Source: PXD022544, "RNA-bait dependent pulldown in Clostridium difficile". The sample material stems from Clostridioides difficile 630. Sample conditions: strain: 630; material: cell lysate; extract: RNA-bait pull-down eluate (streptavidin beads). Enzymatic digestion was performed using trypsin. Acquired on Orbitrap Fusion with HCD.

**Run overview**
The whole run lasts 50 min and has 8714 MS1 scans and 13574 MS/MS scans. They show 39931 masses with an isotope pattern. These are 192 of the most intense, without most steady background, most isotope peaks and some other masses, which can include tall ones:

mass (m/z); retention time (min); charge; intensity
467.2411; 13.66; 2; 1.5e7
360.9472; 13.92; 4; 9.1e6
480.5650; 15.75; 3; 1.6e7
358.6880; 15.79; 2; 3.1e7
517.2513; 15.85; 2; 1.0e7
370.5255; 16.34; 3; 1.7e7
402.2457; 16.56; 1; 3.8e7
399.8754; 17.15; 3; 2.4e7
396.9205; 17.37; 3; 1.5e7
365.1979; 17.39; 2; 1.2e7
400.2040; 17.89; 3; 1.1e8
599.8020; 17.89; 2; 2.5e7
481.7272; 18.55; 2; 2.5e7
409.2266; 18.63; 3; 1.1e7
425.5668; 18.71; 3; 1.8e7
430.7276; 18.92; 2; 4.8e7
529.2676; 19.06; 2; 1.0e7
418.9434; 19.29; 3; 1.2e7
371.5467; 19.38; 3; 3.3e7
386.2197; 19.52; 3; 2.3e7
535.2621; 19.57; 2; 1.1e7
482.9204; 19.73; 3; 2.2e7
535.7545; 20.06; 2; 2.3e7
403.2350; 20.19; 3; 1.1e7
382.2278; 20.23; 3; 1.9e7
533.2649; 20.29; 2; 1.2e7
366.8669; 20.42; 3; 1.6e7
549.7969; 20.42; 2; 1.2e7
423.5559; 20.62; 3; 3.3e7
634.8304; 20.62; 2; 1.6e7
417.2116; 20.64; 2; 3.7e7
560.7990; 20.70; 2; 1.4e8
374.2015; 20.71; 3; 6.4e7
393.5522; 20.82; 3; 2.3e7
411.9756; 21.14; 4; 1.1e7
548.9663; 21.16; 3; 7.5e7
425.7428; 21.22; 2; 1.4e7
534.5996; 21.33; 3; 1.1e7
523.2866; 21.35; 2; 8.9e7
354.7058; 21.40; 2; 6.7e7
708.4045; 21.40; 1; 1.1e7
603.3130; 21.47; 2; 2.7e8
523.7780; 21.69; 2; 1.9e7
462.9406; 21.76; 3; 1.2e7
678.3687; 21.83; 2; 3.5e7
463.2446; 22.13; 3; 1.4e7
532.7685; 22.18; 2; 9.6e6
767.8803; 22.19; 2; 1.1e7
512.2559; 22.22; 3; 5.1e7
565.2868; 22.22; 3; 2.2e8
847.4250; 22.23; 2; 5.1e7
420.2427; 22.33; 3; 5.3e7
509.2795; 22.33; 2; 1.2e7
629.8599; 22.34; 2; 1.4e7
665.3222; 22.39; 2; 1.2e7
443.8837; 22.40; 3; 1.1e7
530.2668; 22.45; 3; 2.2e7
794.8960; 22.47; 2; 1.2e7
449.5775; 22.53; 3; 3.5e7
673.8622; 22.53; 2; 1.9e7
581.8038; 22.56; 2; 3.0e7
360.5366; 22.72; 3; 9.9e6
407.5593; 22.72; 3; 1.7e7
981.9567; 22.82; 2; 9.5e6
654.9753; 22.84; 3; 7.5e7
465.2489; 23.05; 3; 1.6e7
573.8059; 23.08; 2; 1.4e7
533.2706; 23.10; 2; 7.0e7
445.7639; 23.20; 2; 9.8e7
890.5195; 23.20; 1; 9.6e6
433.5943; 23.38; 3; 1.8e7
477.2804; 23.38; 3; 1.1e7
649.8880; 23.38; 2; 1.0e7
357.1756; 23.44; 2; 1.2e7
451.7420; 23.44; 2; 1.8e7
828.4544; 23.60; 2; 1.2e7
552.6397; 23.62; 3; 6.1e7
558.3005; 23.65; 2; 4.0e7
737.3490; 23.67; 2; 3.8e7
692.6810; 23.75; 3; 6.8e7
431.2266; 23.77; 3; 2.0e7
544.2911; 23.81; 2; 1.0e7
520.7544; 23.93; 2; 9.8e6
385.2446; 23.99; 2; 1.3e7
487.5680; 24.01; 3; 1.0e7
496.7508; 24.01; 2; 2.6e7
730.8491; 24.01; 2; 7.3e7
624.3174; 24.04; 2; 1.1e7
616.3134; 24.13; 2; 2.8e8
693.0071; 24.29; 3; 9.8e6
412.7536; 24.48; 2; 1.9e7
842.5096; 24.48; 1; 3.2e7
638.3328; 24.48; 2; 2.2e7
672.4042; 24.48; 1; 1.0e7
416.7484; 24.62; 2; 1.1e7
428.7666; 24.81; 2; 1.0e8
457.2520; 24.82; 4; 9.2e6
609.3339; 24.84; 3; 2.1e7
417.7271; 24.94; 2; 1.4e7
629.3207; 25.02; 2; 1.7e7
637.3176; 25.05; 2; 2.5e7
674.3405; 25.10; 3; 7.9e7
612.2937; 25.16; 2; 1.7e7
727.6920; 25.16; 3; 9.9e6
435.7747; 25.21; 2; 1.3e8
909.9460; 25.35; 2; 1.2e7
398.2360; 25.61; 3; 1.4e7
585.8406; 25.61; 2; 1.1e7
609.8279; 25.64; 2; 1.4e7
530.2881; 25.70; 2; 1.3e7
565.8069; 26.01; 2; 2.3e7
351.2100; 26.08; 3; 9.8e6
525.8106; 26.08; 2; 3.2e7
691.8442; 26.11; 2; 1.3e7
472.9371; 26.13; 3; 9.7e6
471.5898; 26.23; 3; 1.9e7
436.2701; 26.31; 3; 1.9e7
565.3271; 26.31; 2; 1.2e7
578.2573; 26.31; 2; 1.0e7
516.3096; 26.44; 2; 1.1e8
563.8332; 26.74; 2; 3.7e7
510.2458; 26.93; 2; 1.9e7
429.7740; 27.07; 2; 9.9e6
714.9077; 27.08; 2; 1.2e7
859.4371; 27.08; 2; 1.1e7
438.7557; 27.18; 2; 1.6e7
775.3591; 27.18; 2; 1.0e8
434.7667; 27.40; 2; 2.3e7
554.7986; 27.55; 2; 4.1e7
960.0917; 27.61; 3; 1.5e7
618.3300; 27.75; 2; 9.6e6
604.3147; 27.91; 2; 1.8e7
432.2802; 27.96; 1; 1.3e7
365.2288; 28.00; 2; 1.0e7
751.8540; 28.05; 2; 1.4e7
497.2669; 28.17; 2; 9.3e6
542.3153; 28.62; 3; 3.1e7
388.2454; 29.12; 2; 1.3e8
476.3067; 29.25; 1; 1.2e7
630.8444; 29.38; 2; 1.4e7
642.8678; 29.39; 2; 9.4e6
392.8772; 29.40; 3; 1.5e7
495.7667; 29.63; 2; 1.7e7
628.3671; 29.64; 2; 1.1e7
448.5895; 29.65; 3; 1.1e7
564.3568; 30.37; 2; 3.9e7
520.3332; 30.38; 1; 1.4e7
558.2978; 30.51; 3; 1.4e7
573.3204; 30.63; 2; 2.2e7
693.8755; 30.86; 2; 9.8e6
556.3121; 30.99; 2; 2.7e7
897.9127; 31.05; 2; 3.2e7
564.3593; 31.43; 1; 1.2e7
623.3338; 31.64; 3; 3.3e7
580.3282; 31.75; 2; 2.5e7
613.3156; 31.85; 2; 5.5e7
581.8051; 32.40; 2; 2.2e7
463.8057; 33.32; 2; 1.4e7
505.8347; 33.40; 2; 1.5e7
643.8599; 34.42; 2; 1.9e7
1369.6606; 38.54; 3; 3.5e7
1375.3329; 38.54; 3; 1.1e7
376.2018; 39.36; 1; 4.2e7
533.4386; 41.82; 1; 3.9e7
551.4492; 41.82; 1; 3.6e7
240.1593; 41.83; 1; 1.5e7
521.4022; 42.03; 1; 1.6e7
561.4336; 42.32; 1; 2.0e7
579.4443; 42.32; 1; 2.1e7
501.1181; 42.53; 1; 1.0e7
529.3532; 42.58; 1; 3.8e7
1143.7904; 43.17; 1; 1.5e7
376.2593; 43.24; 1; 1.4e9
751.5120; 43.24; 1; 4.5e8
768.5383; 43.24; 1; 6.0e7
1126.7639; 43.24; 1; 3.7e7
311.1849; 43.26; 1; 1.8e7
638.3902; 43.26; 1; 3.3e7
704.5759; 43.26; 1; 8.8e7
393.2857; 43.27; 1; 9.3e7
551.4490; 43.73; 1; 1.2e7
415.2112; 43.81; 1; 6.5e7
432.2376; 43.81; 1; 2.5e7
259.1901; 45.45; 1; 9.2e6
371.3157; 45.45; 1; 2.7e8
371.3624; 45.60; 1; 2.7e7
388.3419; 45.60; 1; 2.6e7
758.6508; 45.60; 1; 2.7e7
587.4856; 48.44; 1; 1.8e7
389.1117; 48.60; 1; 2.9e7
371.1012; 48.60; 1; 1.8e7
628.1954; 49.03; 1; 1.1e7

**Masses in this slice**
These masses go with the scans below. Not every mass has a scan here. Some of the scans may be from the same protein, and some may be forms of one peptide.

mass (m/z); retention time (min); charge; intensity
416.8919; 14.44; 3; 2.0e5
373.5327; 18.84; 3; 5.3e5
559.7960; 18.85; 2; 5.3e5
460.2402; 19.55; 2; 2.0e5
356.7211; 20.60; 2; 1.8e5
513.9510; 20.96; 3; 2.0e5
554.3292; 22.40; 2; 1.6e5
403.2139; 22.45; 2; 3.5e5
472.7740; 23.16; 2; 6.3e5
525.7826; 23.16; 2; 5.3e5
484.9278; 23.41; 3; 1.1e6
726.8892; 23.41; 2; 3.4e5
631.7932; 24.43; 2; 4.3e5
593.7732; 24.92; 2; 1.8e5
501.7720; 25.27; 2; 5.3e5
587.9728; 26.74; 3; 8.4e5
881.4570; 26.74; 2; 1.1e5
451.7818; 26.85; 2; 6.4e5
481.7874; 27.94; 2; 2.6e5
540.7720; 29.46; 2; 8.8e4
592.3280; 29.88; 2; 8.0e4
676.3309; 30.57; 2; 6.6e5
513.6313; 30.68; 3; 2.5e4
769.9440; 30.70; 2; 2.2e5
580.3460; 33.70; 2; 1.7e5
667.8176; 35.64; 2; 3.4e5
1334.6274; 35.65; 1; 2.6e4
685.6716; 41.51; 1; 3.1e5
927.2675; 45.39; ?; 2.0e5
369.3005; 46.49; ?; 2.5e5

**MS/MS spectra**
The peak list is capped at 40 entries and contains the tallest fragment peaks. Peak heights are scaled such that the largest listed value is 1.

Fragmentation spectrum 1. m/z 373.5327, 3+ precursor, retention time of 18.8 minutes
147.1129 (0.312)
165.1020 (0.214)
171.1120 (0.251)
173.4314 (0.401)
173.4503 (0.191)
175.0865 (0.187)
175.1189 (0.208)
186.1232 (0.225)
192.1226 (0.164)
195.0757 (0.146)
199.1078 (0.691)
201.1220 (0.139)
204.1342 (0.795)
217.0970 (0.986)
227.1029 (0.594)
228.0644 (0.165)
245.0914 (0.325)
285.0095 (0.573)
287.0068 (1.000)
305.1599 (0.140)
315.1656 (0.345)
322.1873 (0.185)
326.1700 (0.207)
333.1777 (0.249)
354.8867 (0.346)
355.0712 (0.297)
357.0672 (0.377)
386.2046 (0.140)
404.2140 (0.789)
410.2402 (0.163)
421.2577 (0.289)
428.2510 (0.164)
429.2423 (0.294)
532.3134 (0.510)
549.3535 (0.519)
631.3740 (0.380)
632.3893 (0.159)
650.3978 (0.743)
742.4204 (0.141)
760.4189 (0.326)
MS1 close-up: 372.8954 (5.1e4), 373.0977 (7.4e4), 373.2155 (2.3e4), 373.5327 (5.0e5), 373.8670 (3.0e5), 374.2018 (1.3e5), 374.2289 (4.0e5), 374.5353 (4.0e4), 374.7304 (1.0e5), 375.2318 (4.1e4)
Peaks accounted for: 147.1129 = y1, 204.1342 = y2, 333.1777 = y3, 404.2140 = y4, 532.3134 = y5, 631.3740 = y6, 760.4189 = y7, 429.2423 = y8²⁺, 186.1232 = y2-H2O, 315.1656 = y3-H2O, 386.2046 = y4-H2O, 245.0914 = b2-NH3, 326.1700 = int. PEV, 428.2510 = int. EVKA
Peptide call: FNPEVKAEGK (0.99)

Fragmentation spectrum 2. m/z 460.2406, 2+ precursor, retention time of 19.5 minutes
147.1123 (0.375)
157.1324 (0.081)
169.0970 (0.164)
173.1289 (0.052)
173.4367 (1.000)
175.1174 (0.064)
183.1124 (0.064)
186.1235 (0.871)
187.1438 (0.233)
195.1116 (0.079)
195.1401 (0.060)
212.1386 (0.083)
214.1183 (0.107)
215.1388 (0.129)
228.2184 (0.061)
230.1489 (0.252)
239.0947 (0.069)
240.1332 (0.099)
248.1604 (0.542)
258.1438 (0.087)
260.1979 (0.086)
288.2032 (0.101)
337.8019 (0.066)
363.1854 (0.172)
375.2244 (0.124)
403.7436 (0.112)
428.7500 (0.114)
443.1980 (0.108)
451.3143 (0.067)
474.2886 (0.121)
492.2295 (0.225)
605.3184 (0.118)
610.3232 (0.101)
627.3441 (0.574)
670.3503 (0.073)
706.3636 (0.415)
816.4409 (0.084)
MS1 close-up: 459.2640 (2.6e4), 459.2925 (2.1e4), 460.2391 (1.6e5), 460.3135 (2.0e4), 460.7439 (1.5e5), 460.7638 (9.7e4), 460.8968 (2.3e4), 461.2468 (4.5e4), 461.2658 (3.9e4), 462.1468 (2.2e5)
Peaks accounted for: 147.1123 = y1, 248.1604 = y2, 363.1854 = y3, 492.2295 = y4, 605.3184 = y5, 706.3636 = y6, 214.1183 = b2, 230.1489 = y2-H2O, 186.1235 = a2, 187.1438 = int. TI-CO, 215.1388 = int. TI
Peptide call: NVTIEDTK (0.99)

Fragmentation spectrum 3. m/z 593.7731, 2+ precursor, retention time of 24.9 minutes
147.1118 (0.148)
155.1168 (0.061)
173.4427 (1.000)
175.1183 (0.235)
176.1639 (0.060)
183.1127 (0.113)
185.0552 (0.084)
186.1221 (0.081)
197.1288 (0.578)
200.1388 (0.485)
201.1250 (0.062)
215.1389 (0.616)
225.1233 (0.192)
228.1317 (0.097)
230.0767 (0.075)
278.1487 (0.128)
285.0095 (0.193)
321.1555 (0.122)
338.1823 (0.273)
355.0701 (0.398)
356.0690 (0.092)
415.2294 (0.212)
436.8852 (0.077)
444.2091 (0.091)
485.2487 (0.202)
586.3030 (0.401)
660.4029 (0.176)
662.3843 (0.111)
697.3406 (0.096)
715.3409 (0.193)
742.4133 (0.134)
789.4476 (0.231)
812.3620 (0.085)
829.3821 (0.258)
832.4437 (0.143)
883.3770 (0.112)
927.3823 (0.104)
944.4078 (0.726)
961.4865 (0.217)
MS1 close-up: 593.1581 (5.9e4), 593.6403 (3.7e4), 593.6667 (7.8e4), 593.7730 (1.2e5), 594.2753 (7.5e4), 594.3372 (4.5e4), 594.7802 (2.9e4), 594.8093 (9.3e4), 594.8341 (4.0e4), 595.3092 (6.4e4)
Peaks accounted for: 175.1183 = y1, 338.1823 = y2, 485.2487 = y3, 586.3030 = y4, 715.3409 = y5, 829.3821 = y6, 944.4078 = y7, 321.1555 = y2-NH3, 812.3620 = y6-NH3, 927.3823 = y7-NH3, 225.1233 = b2-H2O, 215.1389 = a2, 230.0767 = int. DN
Peptide call: EIDNETFYR (0.99)

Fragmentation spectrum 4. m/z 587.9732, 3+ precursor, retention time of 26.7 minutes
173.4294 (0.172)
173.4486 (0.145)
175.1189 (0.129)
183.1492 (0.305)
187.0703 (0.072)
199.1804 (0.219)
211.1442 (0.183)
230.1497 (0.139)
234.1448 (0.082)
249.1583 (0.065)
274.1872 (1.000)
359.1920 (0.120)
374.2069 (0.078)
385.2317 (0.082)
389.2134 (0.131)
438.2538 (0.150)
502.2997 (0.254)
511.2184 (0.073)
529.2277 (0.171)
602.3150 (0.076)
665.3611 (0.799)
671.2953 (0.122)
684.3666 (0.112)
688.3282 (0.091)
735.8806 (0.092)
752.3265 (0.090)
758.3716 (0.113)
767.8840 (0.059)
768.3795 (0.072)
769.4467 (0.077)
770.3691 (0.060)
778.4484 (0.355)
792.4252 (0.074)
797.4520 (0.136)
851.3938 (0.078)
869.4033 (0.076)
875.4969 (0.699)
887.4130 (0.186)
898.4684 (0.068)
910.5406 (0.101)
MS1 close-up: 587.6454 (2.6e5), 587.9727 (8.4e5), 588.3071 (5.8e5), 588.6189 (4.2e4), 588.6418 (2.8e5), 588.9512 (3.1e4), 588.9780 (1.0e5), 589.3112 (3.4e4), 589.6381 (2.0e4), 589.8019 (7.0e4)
Peaks accounted for: 175.1189 = y1, 274.1872 = y2, 389.2134 = y3, 502.2997 = y4, 665.3611 = y5, 778.4484 = y6, 875.4969 = y7, 438.2538 = y7²⁺, 230.1497 = b2, 359.1920 = b3, 758.3716 = b8, 887.4130 = b9, 869.4033 = b9-H2O, 183.1492 = int. PL-CO, 187.0703 = int. GE, 211.1442 = int. PL, 374.2069 = int. PLY, 529.2277 = int. PGSTGE, 602.3150 = int. PLYLD
Peptide call: TKEPGSTGEPLYLDVR (0.99)
Probable second peptide in the scan: LLGDRELLVDM(+15.99)ANASK (3+), giving 234.1448 = y2, 684.3666 = b6, 752.3265 = y7, 797.4520 = b7, 851.3938 = y8, 910.5406 = b8

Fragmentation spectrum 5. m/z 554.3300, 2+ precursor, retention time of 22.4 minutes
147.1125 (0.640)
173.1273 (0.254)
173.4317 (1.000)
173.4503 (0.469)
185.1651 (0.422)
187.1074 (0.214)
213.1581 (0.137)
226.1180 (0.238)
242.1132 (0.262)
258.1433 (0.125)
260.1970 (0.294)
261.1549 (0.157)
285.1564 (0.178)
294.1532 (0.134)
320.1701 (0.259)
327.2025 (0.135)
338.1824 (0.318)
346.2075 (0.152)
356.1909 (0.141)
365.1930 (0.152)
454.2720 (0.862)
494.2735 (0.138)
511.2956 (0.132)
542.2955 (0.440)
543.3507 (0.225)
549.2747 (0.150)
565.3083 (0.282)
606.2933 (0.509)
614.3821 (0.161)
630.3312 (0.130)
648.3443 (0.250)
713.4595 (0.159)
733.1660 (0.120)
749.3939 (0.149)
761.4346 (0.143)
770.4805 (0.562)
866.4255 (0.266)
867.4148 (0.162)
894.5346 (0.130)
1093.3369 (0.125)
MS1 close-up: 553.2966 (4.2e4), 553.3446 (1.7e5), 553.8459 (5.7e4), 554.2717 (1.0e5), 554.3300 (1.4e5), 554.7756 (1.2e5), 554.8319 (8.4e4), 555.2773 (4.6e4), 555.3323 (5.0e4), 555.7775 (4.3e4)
Peaks accounted for: 147.1125 = y1, 260.1970 = y2, 543.3507 = y5, 614.3821 = y6, 713.4595 = y7, 770.4805 = y8, 454.2720 = y9²⁺, 338.1824 = b3, 494.2735 = b5, 565.3083 = b6, 749.3939 = b8, 320.1701 = b3-H2O, 173.1273 = a2, 365.1930 = int. HGVA
Peptide call: SIHGVAPSVIK (0.99)

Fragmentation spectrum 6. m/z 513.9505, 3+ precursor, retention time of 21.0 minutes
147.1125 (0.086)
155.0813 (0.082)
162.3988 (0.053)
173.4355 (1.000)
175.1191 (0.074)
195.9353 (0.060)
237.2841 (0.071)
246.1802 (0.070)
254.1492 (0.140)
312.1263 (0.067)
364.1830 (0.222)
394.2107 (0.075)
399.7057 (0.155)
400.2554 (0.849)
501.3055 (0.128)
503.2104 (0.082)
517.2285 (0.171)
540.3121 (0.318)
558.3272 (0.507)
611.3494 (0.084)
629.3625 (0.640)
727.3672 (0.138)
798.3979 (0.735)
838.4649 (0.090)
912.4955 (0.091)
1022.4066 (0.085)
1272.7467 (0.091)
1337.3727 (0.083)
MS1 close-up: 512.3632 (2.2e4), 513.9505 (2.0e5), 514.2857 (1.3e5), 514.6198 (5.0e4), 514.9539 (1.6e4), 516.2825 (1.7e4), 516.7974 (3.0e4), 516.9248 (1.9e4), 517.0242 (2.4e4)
Peaks accounted for: 147.1125 = y1, 246.1802 = y2, 400.2554 = y4, 501.3055 = y5, 558.3272 = y6, 629.3625 = y7, 798.3979 = b8, 399.7057 = b8²⁺, 540.3121 = y6-H2O, 611.3494 = y7-H2O, 155.0813 = int. PG, 254.1492 = int. PGV
Peptide call: APIKESGDIAGTPGVK (0.90)

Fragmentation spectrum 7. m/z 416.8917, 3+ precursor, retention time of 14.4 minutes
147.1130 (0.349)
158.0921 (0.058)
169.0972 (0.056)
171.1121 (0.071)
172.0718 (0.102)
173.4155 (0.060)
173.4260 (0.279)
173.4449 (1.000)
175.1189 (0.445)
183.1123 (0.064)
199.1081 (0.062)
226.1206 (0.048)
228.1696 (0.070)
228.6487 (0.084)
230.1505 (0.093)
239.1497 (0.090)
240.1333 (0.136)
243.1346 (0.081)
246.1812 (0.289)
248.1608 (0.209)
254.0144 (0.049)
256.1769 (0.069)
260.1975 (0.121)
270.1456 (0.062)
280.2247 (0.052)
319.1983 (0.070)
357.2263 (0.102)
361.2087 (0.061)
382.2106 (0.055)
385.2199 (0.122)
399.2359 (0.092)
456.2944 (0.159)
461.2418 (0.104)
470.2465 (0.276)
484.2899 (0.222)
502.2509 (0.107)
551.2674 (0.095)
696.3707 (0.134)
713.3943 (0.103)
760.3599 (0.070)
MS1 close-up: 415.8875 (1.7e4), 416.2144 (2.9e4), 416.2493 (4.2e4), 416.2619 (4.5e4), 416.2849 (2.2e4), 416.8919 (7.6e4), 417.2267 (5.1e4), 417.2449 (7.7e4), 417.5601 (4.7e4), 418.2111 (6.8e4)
Peaks accounted for: 147.1130 = y1, 246.1812 = y2, 361.2087 = y3, 256.1769 = b2, 385.2199 = b3, 484.2899 = b4, 760.3599 = b6, 502.2509 = b8²⁺, 228.1696 = y2-H2O, 239.1497 = b2-NH3, 696.3707 = b6-CH4SO, 357.2263 = a3, 456.2944 = a4
Peptide call: VREVM(+15.99)EKDVK (0.99)

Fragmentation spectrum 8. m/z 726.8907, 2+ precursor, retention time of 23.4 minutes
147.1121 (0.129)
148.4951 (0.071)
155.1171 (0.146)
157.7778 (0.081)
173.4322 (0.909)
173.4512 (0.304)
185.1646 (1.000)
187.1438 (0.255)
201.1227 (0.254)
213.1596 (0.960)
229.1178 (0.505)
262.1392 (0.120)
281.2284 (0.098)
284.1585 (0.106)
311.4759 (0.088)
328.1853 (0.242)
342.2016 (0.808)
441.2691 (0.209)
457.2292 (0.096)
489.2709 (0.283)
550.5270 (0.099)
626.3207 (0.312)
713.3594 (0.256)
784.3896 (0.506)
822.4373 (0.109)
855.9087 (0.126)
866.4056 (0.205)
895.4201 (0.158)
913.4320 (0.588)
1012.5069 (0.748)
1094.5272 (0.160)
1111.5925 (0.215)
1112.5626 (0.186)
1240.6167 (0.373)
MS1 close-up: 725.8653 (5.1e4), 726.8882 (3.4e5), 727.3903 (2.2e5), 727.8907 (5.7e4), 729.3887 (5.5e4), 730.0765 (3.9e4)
Peaks accounted for: 147.1121 = y1, 262.1392 = y2, 489.2709 = y4, 626.3207 = y5, 713.3594 = y6, 784.3896 = y7, 913.4320 = y8, 457.2292 = y8²⁺, 1012.5069 = y9, 1111.5925 = y10, 1240.6167 = y11, 213.1596 = b2, 342.2016 = b3, 441.2691 = b4, 895.4201 = y8-H2O, 1094.5272 = y10-NH3, 185.1646 = a2, 201.1227 = int. VE-CO, 229.1178 = int. VE, 328.1853 = int. VEV
Peptide call: IVEVVEASHNLDK (0.99)

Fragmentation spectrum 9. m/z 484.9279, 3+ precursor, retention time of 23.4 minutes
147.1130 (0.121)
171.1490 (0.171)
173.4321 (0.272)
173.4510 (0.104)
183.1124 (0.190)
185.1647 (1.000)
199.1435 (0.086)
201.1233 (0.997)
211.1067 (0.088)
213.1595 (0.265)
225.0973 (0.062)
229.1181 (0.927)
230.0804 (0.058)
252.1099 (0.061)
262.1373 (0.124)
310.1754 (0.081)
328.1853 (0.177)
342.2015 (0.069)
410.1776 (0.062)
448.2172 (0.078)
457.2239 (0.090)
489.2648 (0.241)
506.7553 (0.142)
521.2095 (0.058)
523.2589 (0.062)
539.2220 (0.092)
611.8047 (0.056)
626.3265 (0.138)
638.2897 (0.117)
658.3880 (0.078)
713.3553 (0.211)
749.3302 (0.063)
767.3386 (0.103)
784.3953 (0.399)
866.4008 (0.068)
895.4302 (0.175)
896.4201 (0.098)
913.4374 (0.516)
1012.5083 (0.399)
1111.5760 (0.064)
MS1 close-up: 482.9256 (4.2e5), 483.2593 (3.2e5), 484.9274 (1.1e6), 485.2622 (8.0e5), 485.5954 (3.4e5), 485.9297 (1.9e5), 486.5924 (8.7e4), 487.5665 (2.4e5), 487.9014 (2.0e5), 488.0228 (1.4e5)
The same neutral mass as scan 8, at another charge and at about the same time. The peaks in common include scan 8's y4, y5, y6, y7, y8, y8²⁺, y9 and y10.
Peaks accounted for: 147.1130 = y1, 262.1373 = y2, 489.2648 = y4, 626.3265 = y5, 713.3553 = y6, 784.3953 = y7, 913.4374 = y8, 457.2239 = y8²⁺, 1012.5083 = y9, 506.7553 = y9²⁺, 1111.5760 = y10, 213.1595 = b2, 342.2015 = b3, 895.4302 = y8-H2O, 896.4201 = y8-NH3, 448.2172 = y8-H2O²⁺, 611.8047 = y11-H2O²⁺, 185.1647 = a2, 171.1490 = int. VV-CO, 199.1435 = int. VV, 201.1233 = int. VE-CO, 211.1067 = int. VE-H2O, 225.0973 = int. SH, 229.1181 = int. VE, 252.1099 = int. HN, 310.1754 = int. VEV-H2O, 328.1853 = int. VEV, 410.1776 = int. ASHN
Peptide call: IVEVVEASHNLDK (0.99)

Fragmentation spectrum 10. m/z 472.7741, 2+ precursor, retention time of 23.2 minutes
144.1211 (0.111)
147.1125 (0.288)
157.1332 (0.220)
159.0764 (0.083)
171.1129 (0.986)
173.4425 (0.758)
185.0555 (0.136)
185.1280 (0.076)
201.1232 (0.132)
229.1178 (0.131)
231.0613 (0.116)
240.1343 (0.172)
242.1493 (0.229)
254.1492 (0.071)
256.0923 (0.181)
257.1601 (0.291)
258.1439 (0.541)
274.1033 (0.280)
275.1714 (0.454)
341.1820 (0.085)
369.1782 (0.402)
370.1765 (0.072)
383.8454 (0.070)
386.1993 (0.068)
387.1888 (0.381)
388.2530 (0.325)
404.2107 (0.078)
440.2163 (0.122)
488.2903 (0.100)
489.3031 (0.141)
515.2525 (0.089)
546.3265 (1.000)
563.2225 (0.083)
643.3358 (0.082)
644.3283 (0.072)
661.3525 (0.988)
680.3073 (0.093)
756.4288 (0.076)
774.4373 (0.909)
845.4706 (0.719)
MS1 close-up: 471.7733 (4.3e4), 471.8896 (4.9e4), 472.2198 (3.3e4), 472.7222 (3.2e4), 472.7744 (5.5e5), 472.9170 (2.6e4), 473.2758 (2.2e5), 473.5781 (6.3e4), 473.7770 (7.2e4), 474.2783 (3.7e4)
Peaks accounted for: 147.1125 = y1, 275.1714 = y2, 388.2530 = y3, 489.3031 = y4, 546.3265 = y5, 661.3525 = y6, 774.4373 = y7, 845.4706 = y8, 171.1129 = b2, 257.1601 = y2-H2O, 258.1439 = y2-NH3, 643.3358 = y6-H2O, 644.3283 = y6-NH3, 756.4288 = y7-H2O, 157.1332 = int. AL-CO, 159.0764 = int. GT, 185.1280 = int. AL, 201.1232 = int. LD-CO, 229.1178 = int. LD, 242.1493 = int. LQ, 256.0923 = int. DGT-H2O, 274.1033 = int. DGT, 387.1888 = int. LDGT
Peptide call: VALDGTLQK (0.99)

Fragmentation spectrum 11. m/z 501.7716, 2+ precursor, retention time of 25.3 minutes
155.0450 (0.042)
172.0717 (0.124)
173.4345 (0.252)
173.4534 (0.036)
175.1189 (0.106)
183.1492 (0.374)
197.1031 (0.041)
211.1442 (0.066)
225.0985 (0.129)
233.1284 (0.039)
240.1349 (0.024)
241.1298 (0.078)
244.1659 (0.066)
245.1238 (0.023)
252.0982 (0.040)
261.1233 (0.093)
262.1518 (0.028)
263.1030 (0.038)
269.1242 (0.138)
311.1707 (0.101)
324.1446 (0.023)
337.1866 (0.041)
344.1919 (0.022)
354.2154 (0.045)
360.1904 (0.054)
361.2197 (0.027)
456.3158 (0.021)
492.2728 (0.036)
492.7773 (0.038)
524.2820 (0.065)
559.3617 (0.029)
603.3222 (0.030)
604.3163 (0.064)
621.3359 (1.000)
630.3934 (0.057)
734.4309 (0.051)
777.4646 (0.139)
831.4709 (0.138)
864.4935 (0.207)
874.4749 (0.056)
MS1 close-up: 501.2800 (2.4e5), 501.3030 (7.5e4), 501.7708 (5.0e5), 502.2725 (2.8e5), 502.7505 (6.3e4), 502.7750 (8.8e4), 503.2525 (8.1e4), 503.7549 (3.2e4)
Peaks accounted for: 175.1189 = y1, 262.1518 = y2, 361.2197 = y3, 524.2820 = y4, 621.3359 = y5, 311.1707 = y5²⁺, 831.4709 = y7, 172.0717 = b2, 269.1242 = b3, 245.1238 = y2-NH3, 344.1919 = y3-NH3, 603.3222 = y5-H2O, 155.0450 = b2-NH3, 252.0982 = b3-NH3, 241.1298 = a3, 183.1492 = int. PI-CO, 211.1442 = int. PI, 233.1284 = int. PY-CO, 261.1233 = int. PY, 360.1904 = int. PYV
Peptide call: GNPIPYVSR (0.99)

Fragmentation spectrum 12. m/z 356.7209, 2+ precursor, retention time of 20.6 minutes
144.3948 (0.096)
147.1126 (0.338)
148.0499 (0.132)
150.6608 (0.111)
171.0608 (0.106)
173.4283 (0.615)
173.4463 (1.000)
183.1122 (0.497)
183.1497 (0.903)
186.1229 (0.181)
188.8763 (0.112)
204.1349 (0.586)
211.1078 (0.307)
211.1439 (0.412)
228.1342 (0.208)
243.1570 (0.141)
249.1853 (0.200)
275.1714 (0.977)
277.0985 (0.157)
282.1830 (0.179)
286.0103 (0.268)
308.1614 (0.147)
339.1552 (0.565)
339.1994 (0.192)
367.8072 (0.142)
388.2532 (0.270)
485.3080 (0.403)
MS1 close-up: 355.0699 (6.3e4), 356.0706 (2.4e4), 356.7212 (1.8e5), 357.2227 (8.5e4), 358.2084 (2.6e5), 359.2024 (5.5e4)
Peaks accounted for: 147.1126 = y1, 204.1349 = y2, 275.1714 = y3, 388.2532 = y4, 485.3080 = y5, 243.1570 = y5²⁺, 228.1342 = b2, 186.1229 = y2-H2O, 211.1078 = b2-NH3, 308.1614 = b3-NH3, 282.1830 = int. PIA
Peptide call: INPIAGK (0.99)

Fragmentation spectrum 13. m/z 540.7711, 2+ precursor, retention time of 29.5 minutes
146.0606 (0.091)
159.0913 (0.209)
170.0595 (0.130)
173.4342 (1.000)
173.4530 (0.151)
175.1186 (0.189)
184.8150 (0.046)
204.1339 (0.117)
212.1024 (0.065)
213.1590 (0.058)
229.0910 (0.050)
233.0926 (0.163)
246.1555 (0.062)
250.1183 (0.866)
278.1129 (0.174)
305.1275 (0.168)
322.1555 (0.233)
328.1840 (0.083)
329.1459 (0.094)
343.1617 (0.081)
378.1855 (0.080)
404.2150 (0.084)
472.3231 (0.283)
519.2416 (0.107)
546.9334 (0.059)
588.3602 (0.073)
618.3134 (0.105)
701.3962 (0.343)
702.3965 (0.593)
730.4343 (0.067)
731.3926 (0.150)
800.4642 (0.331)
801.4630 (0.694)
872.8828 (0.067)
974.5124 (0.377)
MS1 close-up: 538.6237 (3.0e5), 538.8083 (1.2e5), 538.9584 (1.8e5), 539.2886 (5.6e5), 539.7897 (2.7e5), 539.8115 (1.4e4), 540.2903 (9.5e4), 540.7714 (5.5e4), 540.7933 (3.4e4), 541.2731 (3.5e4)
Peaks accounted for: 204.1339 = y2, 404.2150 = y4, 519.2416 = y5, 618.3134 = y6, 731.3926 = y7, 322.1555 = a2, 159.0913 = immonium W
Peptide call: WYLVDAEGK (0.90)

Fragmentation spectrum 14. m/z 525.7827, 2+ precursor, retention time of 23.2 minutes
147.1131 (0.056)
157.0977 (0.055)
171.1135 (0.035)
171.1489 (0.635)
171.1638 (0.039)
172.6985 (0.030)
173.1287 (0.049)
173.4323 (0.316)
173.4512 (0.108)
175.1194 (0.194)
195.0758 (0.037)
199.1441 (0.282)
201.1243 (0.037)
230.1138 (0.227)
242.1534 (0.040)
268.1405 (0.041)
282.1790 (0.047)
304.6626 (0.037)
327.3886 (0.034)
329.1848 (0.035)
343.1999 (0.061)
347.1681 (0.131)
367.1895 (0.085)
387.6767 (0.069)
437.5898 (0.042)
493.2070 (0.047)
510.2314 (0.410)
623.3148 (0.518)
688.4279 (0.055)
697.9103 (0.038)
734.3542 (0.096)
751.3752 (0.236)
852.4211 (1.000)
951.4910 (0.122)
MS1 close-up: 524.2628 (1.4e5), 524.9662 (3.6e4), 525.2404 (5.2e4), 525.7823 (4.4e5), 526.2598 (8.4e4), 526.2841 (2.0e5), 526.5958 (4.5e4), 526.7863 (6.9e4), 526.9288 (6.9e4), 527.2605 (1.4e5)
Peaks accounted for: 175.1194 = y1, 347.1681 = y3, 510.2314 = y4, 623.3148 = y5, 751.3752 = y6, 852.4211 = y7, 951.4910 = y8, 199.1441 = b2, 493.2070 = y4-NH3, 734.3542 = y6-NH3, 367.1895 = y6-H2O²⁺, 282.1790 = b3-H2O, 171.1489 = a2, 173.1287 = int. VT-CO, 201.1243 = int. VT, 230.1138 = int. TQ, 329.1848 = int. VTQ, 343.1999 = int. TQL
Peptide call: VVTQLYGDR (0.99)

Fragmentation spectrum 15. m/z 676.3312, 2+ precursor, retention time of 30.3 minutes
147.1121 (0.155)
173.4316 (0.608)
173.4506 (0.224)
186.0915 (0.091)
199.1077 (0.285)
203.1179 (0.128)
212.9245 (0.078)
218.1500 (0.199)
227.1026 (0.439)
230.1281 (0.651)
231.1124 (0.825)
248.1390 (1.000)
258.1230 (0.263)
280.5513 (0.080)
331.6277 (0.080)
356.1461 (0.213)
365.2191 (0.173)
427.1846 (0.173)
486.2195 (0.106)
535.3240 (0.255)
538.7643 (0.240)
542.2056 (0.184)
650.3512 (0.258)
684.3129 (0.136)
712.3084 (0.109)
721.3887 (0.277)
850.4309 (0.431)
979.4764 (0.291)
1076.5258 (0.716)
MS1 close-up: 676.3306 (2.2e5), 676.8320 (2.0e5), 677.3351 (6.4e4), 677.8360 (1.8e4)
Peaks accounted for: 147.1121 = y1, 218.1500 = y2, 365.2191 = y3, 535.3240 = y5, 650.3512 = y6, 721.3887 = y7, 850.4309 = y8, 979.4764 = y9, 1076.5258 = y10, 538.7643 = y10²⁺, 258.1230 = b2-H2O, 248.1390 = a2, 199.1077 = int. PE-CO, 227.1026 = int. PE, 356.1461 = int. PEE, 427.1846 = int. PEEA, 542.2056 = int. PEEAD
Peptide call: QFPEEADGLFAK (0.99)

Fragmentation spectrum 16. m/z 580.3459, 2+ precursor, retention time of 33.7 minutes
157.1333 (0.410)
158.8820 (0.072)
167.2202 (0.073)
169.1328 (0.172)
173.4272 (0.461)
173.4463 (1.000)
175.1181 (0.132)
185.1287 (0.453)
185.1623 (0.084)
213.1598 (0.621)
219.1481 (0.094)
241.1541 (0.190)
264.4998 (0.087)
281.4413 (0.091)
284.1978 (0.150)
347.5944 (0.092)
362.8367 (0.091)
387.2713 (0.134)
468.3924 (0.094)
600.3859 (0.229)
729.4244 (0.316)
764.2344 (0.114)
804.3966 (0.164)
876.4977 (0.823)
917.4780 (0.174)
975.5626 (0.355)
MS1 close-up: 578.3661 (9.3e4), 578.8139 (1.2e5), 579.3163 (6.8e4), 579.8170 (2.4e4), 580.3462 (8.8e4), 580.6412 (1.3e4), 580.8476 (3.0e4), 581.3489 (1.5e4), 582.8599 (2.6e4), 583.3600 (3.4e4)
Peaks accounted for: 175.1181 = y1, 387.2713 = y3, 600.3859 = y5, 729.4244 = y6, 876.4977 = y7, 975.5626 = y8, 185.1287 = b2, 284.1978 = b3, 157.1333 = a2, 213.1598 = int. LV
Peptide call: ALVFENVLVR (0.99)

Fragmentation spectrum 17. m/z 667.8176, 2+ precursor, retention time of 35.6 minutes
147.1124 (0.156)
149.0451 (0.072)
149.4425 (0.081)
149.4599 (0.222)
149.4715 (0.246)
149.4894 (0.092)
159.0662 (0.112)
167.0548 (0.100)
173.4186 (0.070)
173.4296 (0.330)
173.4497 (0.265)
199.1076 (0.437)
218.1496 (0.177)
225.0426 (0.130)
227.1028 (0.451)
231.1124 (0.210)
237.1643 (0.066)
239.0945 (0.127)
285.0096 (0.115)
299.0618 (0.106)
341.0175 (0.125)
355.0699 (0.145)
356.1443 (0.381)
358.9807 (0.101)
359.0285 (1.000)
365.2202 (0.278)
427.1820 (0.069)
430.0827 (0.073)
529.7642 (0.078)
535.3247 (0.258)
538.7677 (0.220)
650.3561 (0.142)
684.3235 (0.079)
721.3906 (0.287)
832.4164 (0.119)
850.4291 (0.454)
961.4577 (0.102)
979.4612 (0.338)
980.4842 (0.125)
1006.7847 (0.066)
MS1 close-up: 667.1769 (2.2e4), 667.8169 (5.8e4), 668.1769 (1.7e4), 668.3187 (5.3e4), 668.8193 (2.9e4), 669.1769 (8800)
Relative to scan 15, the neutral mass is about 17.03 Da lighter. Recurring here: scan 15's y2, y3, y5, y6, y7, y8, y9 and y10²⁺.
Peaks accounted for: 147.1124 = y1, 218.1496 = y2, 365.2202 = y3, 535.3247 = y5, 650.3561 = y6, 721.3906 = y7, 850.4291 = y8, 979.4612 = y9, 538.7677 = y10²⁺, 832.4164 = y8-H2O, 961.4577 = y9-H2O, 529.7642 = y10-H2O²⁺, 231.1124 = a2, 356.1443 = int. PEE, 427.1820 = int. PEEA
Peptide call: (-17.03)-QFPEEADGLFAK (0.99)

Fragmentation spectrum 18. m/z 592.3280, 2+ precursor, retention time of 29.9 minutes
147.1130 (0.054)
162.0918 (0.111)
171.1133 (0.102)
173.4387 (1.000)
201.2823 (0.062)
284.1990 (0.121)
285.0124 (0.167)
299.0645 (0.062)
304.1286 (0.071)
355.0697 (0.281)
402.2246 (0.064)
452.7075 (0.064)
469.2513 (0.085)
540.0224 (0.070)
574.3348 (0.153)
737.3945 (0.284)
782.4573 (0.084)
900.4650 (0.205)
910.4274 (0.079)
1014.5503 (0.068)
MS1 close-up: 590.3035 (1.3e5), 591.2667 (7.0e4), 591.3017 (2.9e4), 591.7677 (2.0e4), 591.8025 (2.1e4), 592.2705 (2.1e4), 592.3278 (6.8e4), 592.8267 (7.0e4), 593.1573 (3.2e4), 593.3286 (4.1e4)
Peaks accounted for: 574.3348 = y5, 737.3945 = y6, 900.4650 = y7, 171.1133 = b2, 284.1990 = b3
Peptide call: GILYYTIGQR (0.90)

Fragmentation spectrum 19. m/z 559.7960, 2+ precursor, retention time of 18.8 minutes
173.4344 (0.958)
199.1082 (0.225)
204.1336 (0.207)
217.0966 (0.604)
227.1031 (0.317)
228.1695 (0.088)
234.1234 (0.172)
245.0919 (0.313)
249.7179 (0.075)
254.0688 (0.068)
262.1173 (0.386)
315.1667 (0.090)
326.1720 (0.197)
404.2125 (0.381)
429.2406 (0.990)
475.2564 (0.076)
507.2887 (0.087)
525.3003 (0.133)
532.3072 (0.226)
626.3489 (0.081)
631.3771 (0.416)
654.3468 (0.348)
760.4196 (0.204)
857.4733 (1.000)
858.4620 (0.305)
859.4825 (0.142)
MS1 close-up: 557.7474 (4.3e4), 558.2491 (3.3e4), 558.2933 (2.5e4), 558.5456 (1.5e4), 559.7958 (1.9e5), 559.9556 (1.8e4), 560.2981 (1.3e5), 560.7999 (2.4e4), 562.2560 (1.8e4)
Same neutral mass as scan 1, at another charge and at about the same time. Recurring here: that scan's y2, y4, y5, y6, y7 and y8²⁺.
Peaks accounted for: 204.1336 = y2, 404.2125 = y4, 532.3072 = y5, 631.3771 = y6, 760.4196 = y7, 857.4733 = y8, 429.2406 = y8²⁺, 262.1173 = b2, 315.1667 = y3-H2O, 245.0919 = b2-NH3, 234.1234 = a2, 199.1082 = int. PE-CO, 227.1031 = int. PE, 228.1695 = int. VK, 326.1720 = int. PEV, 525.3003 = int. PEVKA, 654.3468 = int. PEVKAE
Peptide call: FNPEVKAEGK (0.99)

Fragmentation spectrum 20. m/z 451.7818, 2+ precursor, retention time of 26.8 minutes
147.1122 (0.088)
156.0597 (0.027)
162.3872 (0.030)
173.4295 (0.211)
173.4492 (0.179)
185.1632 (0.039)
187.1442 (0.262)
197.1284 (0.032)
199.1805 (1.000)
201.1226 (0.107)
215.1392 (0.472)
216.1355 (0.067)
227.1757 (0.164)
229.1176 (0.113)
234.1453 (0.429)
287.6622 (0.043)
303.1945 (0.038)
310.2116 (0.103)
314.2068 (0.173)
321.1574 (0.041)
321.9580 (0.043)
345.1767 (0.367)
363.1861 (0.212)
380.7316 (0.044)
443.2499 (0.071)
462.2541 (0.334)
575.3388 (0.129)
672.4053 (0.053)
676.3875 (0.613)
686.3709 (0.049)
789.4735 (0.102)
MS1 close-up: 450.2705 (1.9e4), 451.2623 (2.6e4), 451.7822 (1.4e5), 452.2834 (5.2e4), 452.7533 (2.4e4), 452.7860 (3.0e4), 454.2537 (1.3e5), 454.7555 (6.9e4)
Peaks accounted for: 147.1122 = y1, 234.1453 = y2, 363.1861 = y3, 462.2541 = y4, 575.3388 = y5, 676.3875 = y6, 789.4735 = y7, 227.1757 = b2, 216.1355 = y2-H2O, 345.1767 = y3-H2O, 310.2116 = b3-H2O, 199.1805 = a2, 187.1442 = int. IT-CO, 197.1284 = int. IT-H2O, 201.1226 = int. VE-CO, 215.1392 = int. IT, 229.1176 = int. VE, 314.2068 = int. TLV, 443.2499 = int. TLVE
Peptide call: LITLVESK (0.99)

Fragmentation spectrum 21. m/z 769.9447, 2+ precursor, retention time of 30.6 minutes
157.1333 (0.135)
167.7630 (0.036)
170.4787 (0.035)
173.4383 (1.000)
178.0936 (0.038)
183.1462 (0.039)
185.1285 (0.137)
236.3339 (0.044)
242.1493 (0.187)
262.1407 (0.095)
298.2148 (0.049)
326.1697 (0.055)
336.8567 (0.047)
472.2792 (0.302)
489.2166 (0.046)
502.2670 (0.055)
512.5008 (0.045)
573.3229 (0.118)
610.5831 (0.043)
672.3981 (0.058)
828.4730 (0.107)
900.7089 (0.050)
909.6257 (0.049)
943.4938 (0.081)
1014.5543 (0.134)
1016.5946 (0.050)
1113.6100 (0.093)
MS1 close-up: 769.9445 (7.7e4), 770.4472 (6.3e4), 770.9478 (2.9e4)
Peaks accounted for: 262.1407 = y2, 472.2792 = y4, 573.3229 = y5, 672.3981 = y6, 828.4730 = y8, 943.4938 = y9, 1014.5543 = y10, 1113.6100 = y11, 185.1285 = b2, 298.2148 = b3, 157.1333 = a2, 242.1493 = int. IQ, 326.1697 = int. PID
Peptide call: AIIQVADGVVTPIDK (0.99)

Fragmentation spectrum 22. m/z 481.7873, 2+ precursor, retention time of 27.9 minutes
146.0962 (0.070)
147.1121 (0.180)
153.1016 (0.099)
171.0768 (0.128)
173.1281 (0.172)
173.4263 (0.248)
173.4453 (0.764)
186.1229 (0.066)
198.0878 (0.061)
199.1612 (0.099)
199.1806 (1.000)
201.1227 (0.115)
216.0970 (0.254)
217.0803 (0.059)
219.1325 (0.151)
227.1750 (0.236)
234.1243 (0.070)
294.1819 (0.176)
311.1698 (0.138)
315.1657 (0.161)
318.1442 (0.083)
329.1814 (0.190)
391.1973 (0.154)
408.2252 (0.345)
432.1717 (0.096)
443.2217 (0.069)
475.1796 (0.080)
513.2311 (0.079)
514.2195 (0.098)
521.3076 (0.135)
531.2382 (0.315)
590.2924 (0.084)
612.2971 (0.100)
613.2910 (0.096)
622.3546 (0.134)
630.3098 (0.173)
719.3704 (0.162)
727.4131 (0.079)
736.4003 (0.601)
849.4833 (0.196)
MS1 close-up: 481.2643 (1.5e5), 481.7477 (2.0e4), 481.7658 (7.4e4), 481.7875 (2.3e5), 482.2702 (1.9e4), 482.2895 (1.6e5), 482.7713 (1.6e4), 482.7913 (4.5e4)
Peaks accounted for: 147.1121 = y1, 294.1819 = y2, 408.2252 = y3, 521.3076 = y4, 622.3546 = y5, 736.4003 = y6, 849.4833 = y7, 227.1750 = b2, 391.1973 = y3-NH3, 719.3704 = y6-NH3, 199.1806 = a2, 198.0878 = int. NT-H2O, 216.0970 = int. NT, 311.1698 = int. INT-H2O, 329.1814 = int. INT, 443.2217 = int. NTLN
Peptide call: IINTLNFK (0.98)

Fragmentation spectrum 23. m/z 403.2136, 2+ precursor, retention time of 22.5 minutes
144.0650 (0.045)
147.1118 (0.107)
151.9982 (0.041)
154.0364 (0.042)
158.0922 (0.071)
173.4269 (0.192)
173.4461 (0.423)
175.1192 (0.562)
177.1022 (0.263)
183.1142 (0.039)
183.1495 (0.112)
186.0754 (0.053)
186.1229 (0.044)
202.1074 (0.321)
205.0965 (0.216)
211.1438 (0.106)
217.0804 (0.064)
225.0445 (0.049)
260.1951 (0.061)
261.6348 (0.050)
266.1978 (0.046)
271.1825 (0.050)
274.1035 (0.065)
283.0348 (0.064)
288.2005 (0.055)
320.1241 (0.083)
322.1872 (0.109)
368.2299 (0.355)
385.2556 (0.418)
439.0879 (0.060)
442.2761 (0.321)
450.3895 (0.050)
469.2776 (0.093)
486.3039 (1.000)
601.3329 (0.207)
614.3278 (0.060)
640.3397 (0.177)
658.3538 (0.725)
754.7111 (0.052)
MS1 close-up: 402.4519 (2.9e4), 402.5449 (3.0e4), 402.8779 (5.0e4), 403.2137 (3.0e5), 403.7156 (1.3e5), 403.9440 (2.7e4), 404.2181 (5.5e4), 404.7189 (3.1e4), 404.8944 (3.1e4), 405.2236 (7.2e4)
Peaks accounted for: 175.1192 = y1, 288.2005 = y2, 385.2556 = y3, 486.3039 = y4, 601.3329 = y5, 658.3538 = y6, 205.0965 = b2, 320.1241 = b3, 158.0922 = y1-NH3, 368.2299 = y3-NH3, 469.2776 = y4-NH3, 640.3397 = y6-H2O, 177.1022 = a2, 183.1495 = int. PI-CO, 211.1438 = int. PI, 217.0804 = int. DT, 274.1035 = int. GDT
Peptide call: FGDTPIR (0.99)

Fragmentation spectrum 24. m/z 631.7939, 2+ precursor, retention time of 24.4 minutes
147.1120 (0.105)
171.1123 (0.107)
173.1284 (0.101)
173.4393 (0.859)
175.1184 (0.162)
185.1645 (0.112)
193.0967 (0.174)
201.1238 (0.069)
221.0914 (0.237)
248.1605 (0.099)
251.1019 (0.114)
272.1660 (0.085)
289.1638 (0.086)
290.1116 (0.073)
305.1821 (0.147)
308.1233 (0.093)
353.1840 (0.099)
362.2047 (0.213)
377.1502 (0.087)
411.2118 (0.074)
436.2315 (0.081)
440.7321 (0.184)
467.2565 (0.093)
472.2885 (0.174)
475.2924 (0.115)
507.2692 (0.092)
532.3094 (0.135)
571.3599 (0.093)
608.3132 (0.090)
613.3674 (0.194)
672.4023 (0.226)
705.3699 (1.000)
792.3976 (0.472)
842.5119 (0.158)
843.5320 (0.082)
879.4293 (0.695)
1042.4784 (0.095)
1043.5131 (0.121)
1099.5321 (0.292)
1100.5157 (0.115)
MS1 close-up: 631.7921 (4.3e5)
Peaks accounted for: 175.1184 = y1, 289.1638 = y2, 436.2315 = y3, 507.2692 = y4, 608.3132 = y5, 705.3699 = y6, 353.1840 = y6²⁺, 792.3976 = y7, 879.4293 = y8, 1042.4784 = y9, 1099.5321 = y10, 221.0914 = b2, 193.0967 = a2, 251.1019 = int. YS, 290.1116 = int. GYS-H2O, 308.1233 = int. GYS
Peptide call: YGYSSPTAFNR (0.99)

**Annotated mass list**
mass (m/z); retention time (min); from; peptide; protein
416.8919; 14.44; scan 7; VREVM(+15.99)EKDVK; DegV family protein (Q182U8)
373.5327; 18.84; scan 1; FNPEVKAEGK; pfo
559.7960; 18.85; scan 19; FNPEVKAEGK; pfo
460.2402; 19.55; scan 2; NVTIEDTK; RNA-binding S4-domain protein (Q18B73)
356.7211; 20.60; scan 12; INPIAGK; DegV family protein (Q182U8)
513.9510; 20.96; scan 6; APIKESGDIAGTPGVK; Phosphate propanoyltransferase (Q183B8)
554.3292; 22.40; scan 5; SIHGVAPSVIK; Transcriptional regulator, AraC family (Q187J4)
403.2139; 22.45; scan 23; FGDTPIR; pfo
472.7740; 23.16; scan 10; VALDGTLQK; Transcriptional regulator, AraC family (Q187J4)
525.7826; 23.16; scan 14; VVTQLYGDR; pfo
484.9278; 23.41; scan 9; IVEVVEASHNLDK; RNA-binding S4-domain protein (Q18B73)
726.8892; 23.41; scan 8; IVEVVEASHNLDK; RNA-binding S4-domain protein (Q18B73)
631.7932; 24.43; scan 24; YGYSSPTAFNR; Transcriptional regulator, AraC family (Q187J4)
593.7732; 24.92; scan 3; EIDNETFYR; DegV family protein (Q182U8)
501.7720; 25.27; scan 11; GNPIPYVSR; RNA-binding S4-domain protein (Q18B73)
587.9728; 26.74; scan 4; TKEPGSTGEPLYLDVR; pfo
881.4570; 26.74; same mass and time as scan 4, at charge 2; TKEPGSTGEPLYLDVR; pfo
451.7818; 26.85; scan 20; LITLVESK; DegV family protein (Q182U8)
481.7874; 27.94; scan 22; IINTLNFK; DegV family protein (Q182U8)
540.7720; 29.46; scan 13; WYLVDAEGK; rplM
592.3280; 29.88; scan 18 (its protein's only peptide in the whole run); GILYYTIGQR; mnmA (rests on one peptide)
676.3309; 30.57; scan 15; QFPEEADGLFAK; pfo
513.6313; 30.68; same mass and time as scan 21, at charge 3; AIIQVADGVVTPIDK; DegV family protein (Q182U8)
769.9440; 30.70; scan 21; AIIQVADGVVTPIDK; DegV family protein (Q182U8)
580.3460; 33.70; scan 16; ALVFENVLVR; Phosphate propanoyltransferase (Q183B8)
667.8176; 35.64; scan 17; (-17.03)-QFPEEADGLFAK; pfo
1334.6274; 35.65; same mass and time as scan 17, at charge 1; (-17.03)-QFPEEADGLFAK; pfo
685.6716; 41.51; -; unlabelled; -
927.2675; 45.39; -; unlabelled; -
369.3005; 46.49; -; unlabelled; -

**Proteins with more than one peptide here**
- Scans 1, 4, 14, 15, 17, 19 and 23: 5 peptides of Pyruvate:ferredoxin oxidoreductase (pfo, Q183B6). These scans cover residues 330-345, 469-475, 826-834, 1112-1121 and 1151-1162 of its 1179 residues.
- Scans 2, 8, 9 and 11: 3 peptides of RNA-binding S4-domain protein (CD630_12080, Q18B73). These scans cover residues 54-62, 135-142 and 258-270 of its 270 residues.
- Scans 3, 7, 12, 20, 21 and 22: 6 peptides of DegV family protein (CD630_26140, Q182U8). These scans cover residues 43-51, 174-203, 214-221 and 244-253 of its 280 residues.
- Scans 5, 10 and 24: 3 peptides of Transcriptional regulator, AraC family (CD630_18830, Q187J4). These scans cover residues 80-90, 94-104 and 166-174 of its 284 residues.
- Scans 6 and 16: 2 peptides of Phosphate propanoyltransferase (CD630_26830, Q183B8). These scans cover residues 85-100 and 148-157 of its 189 residues.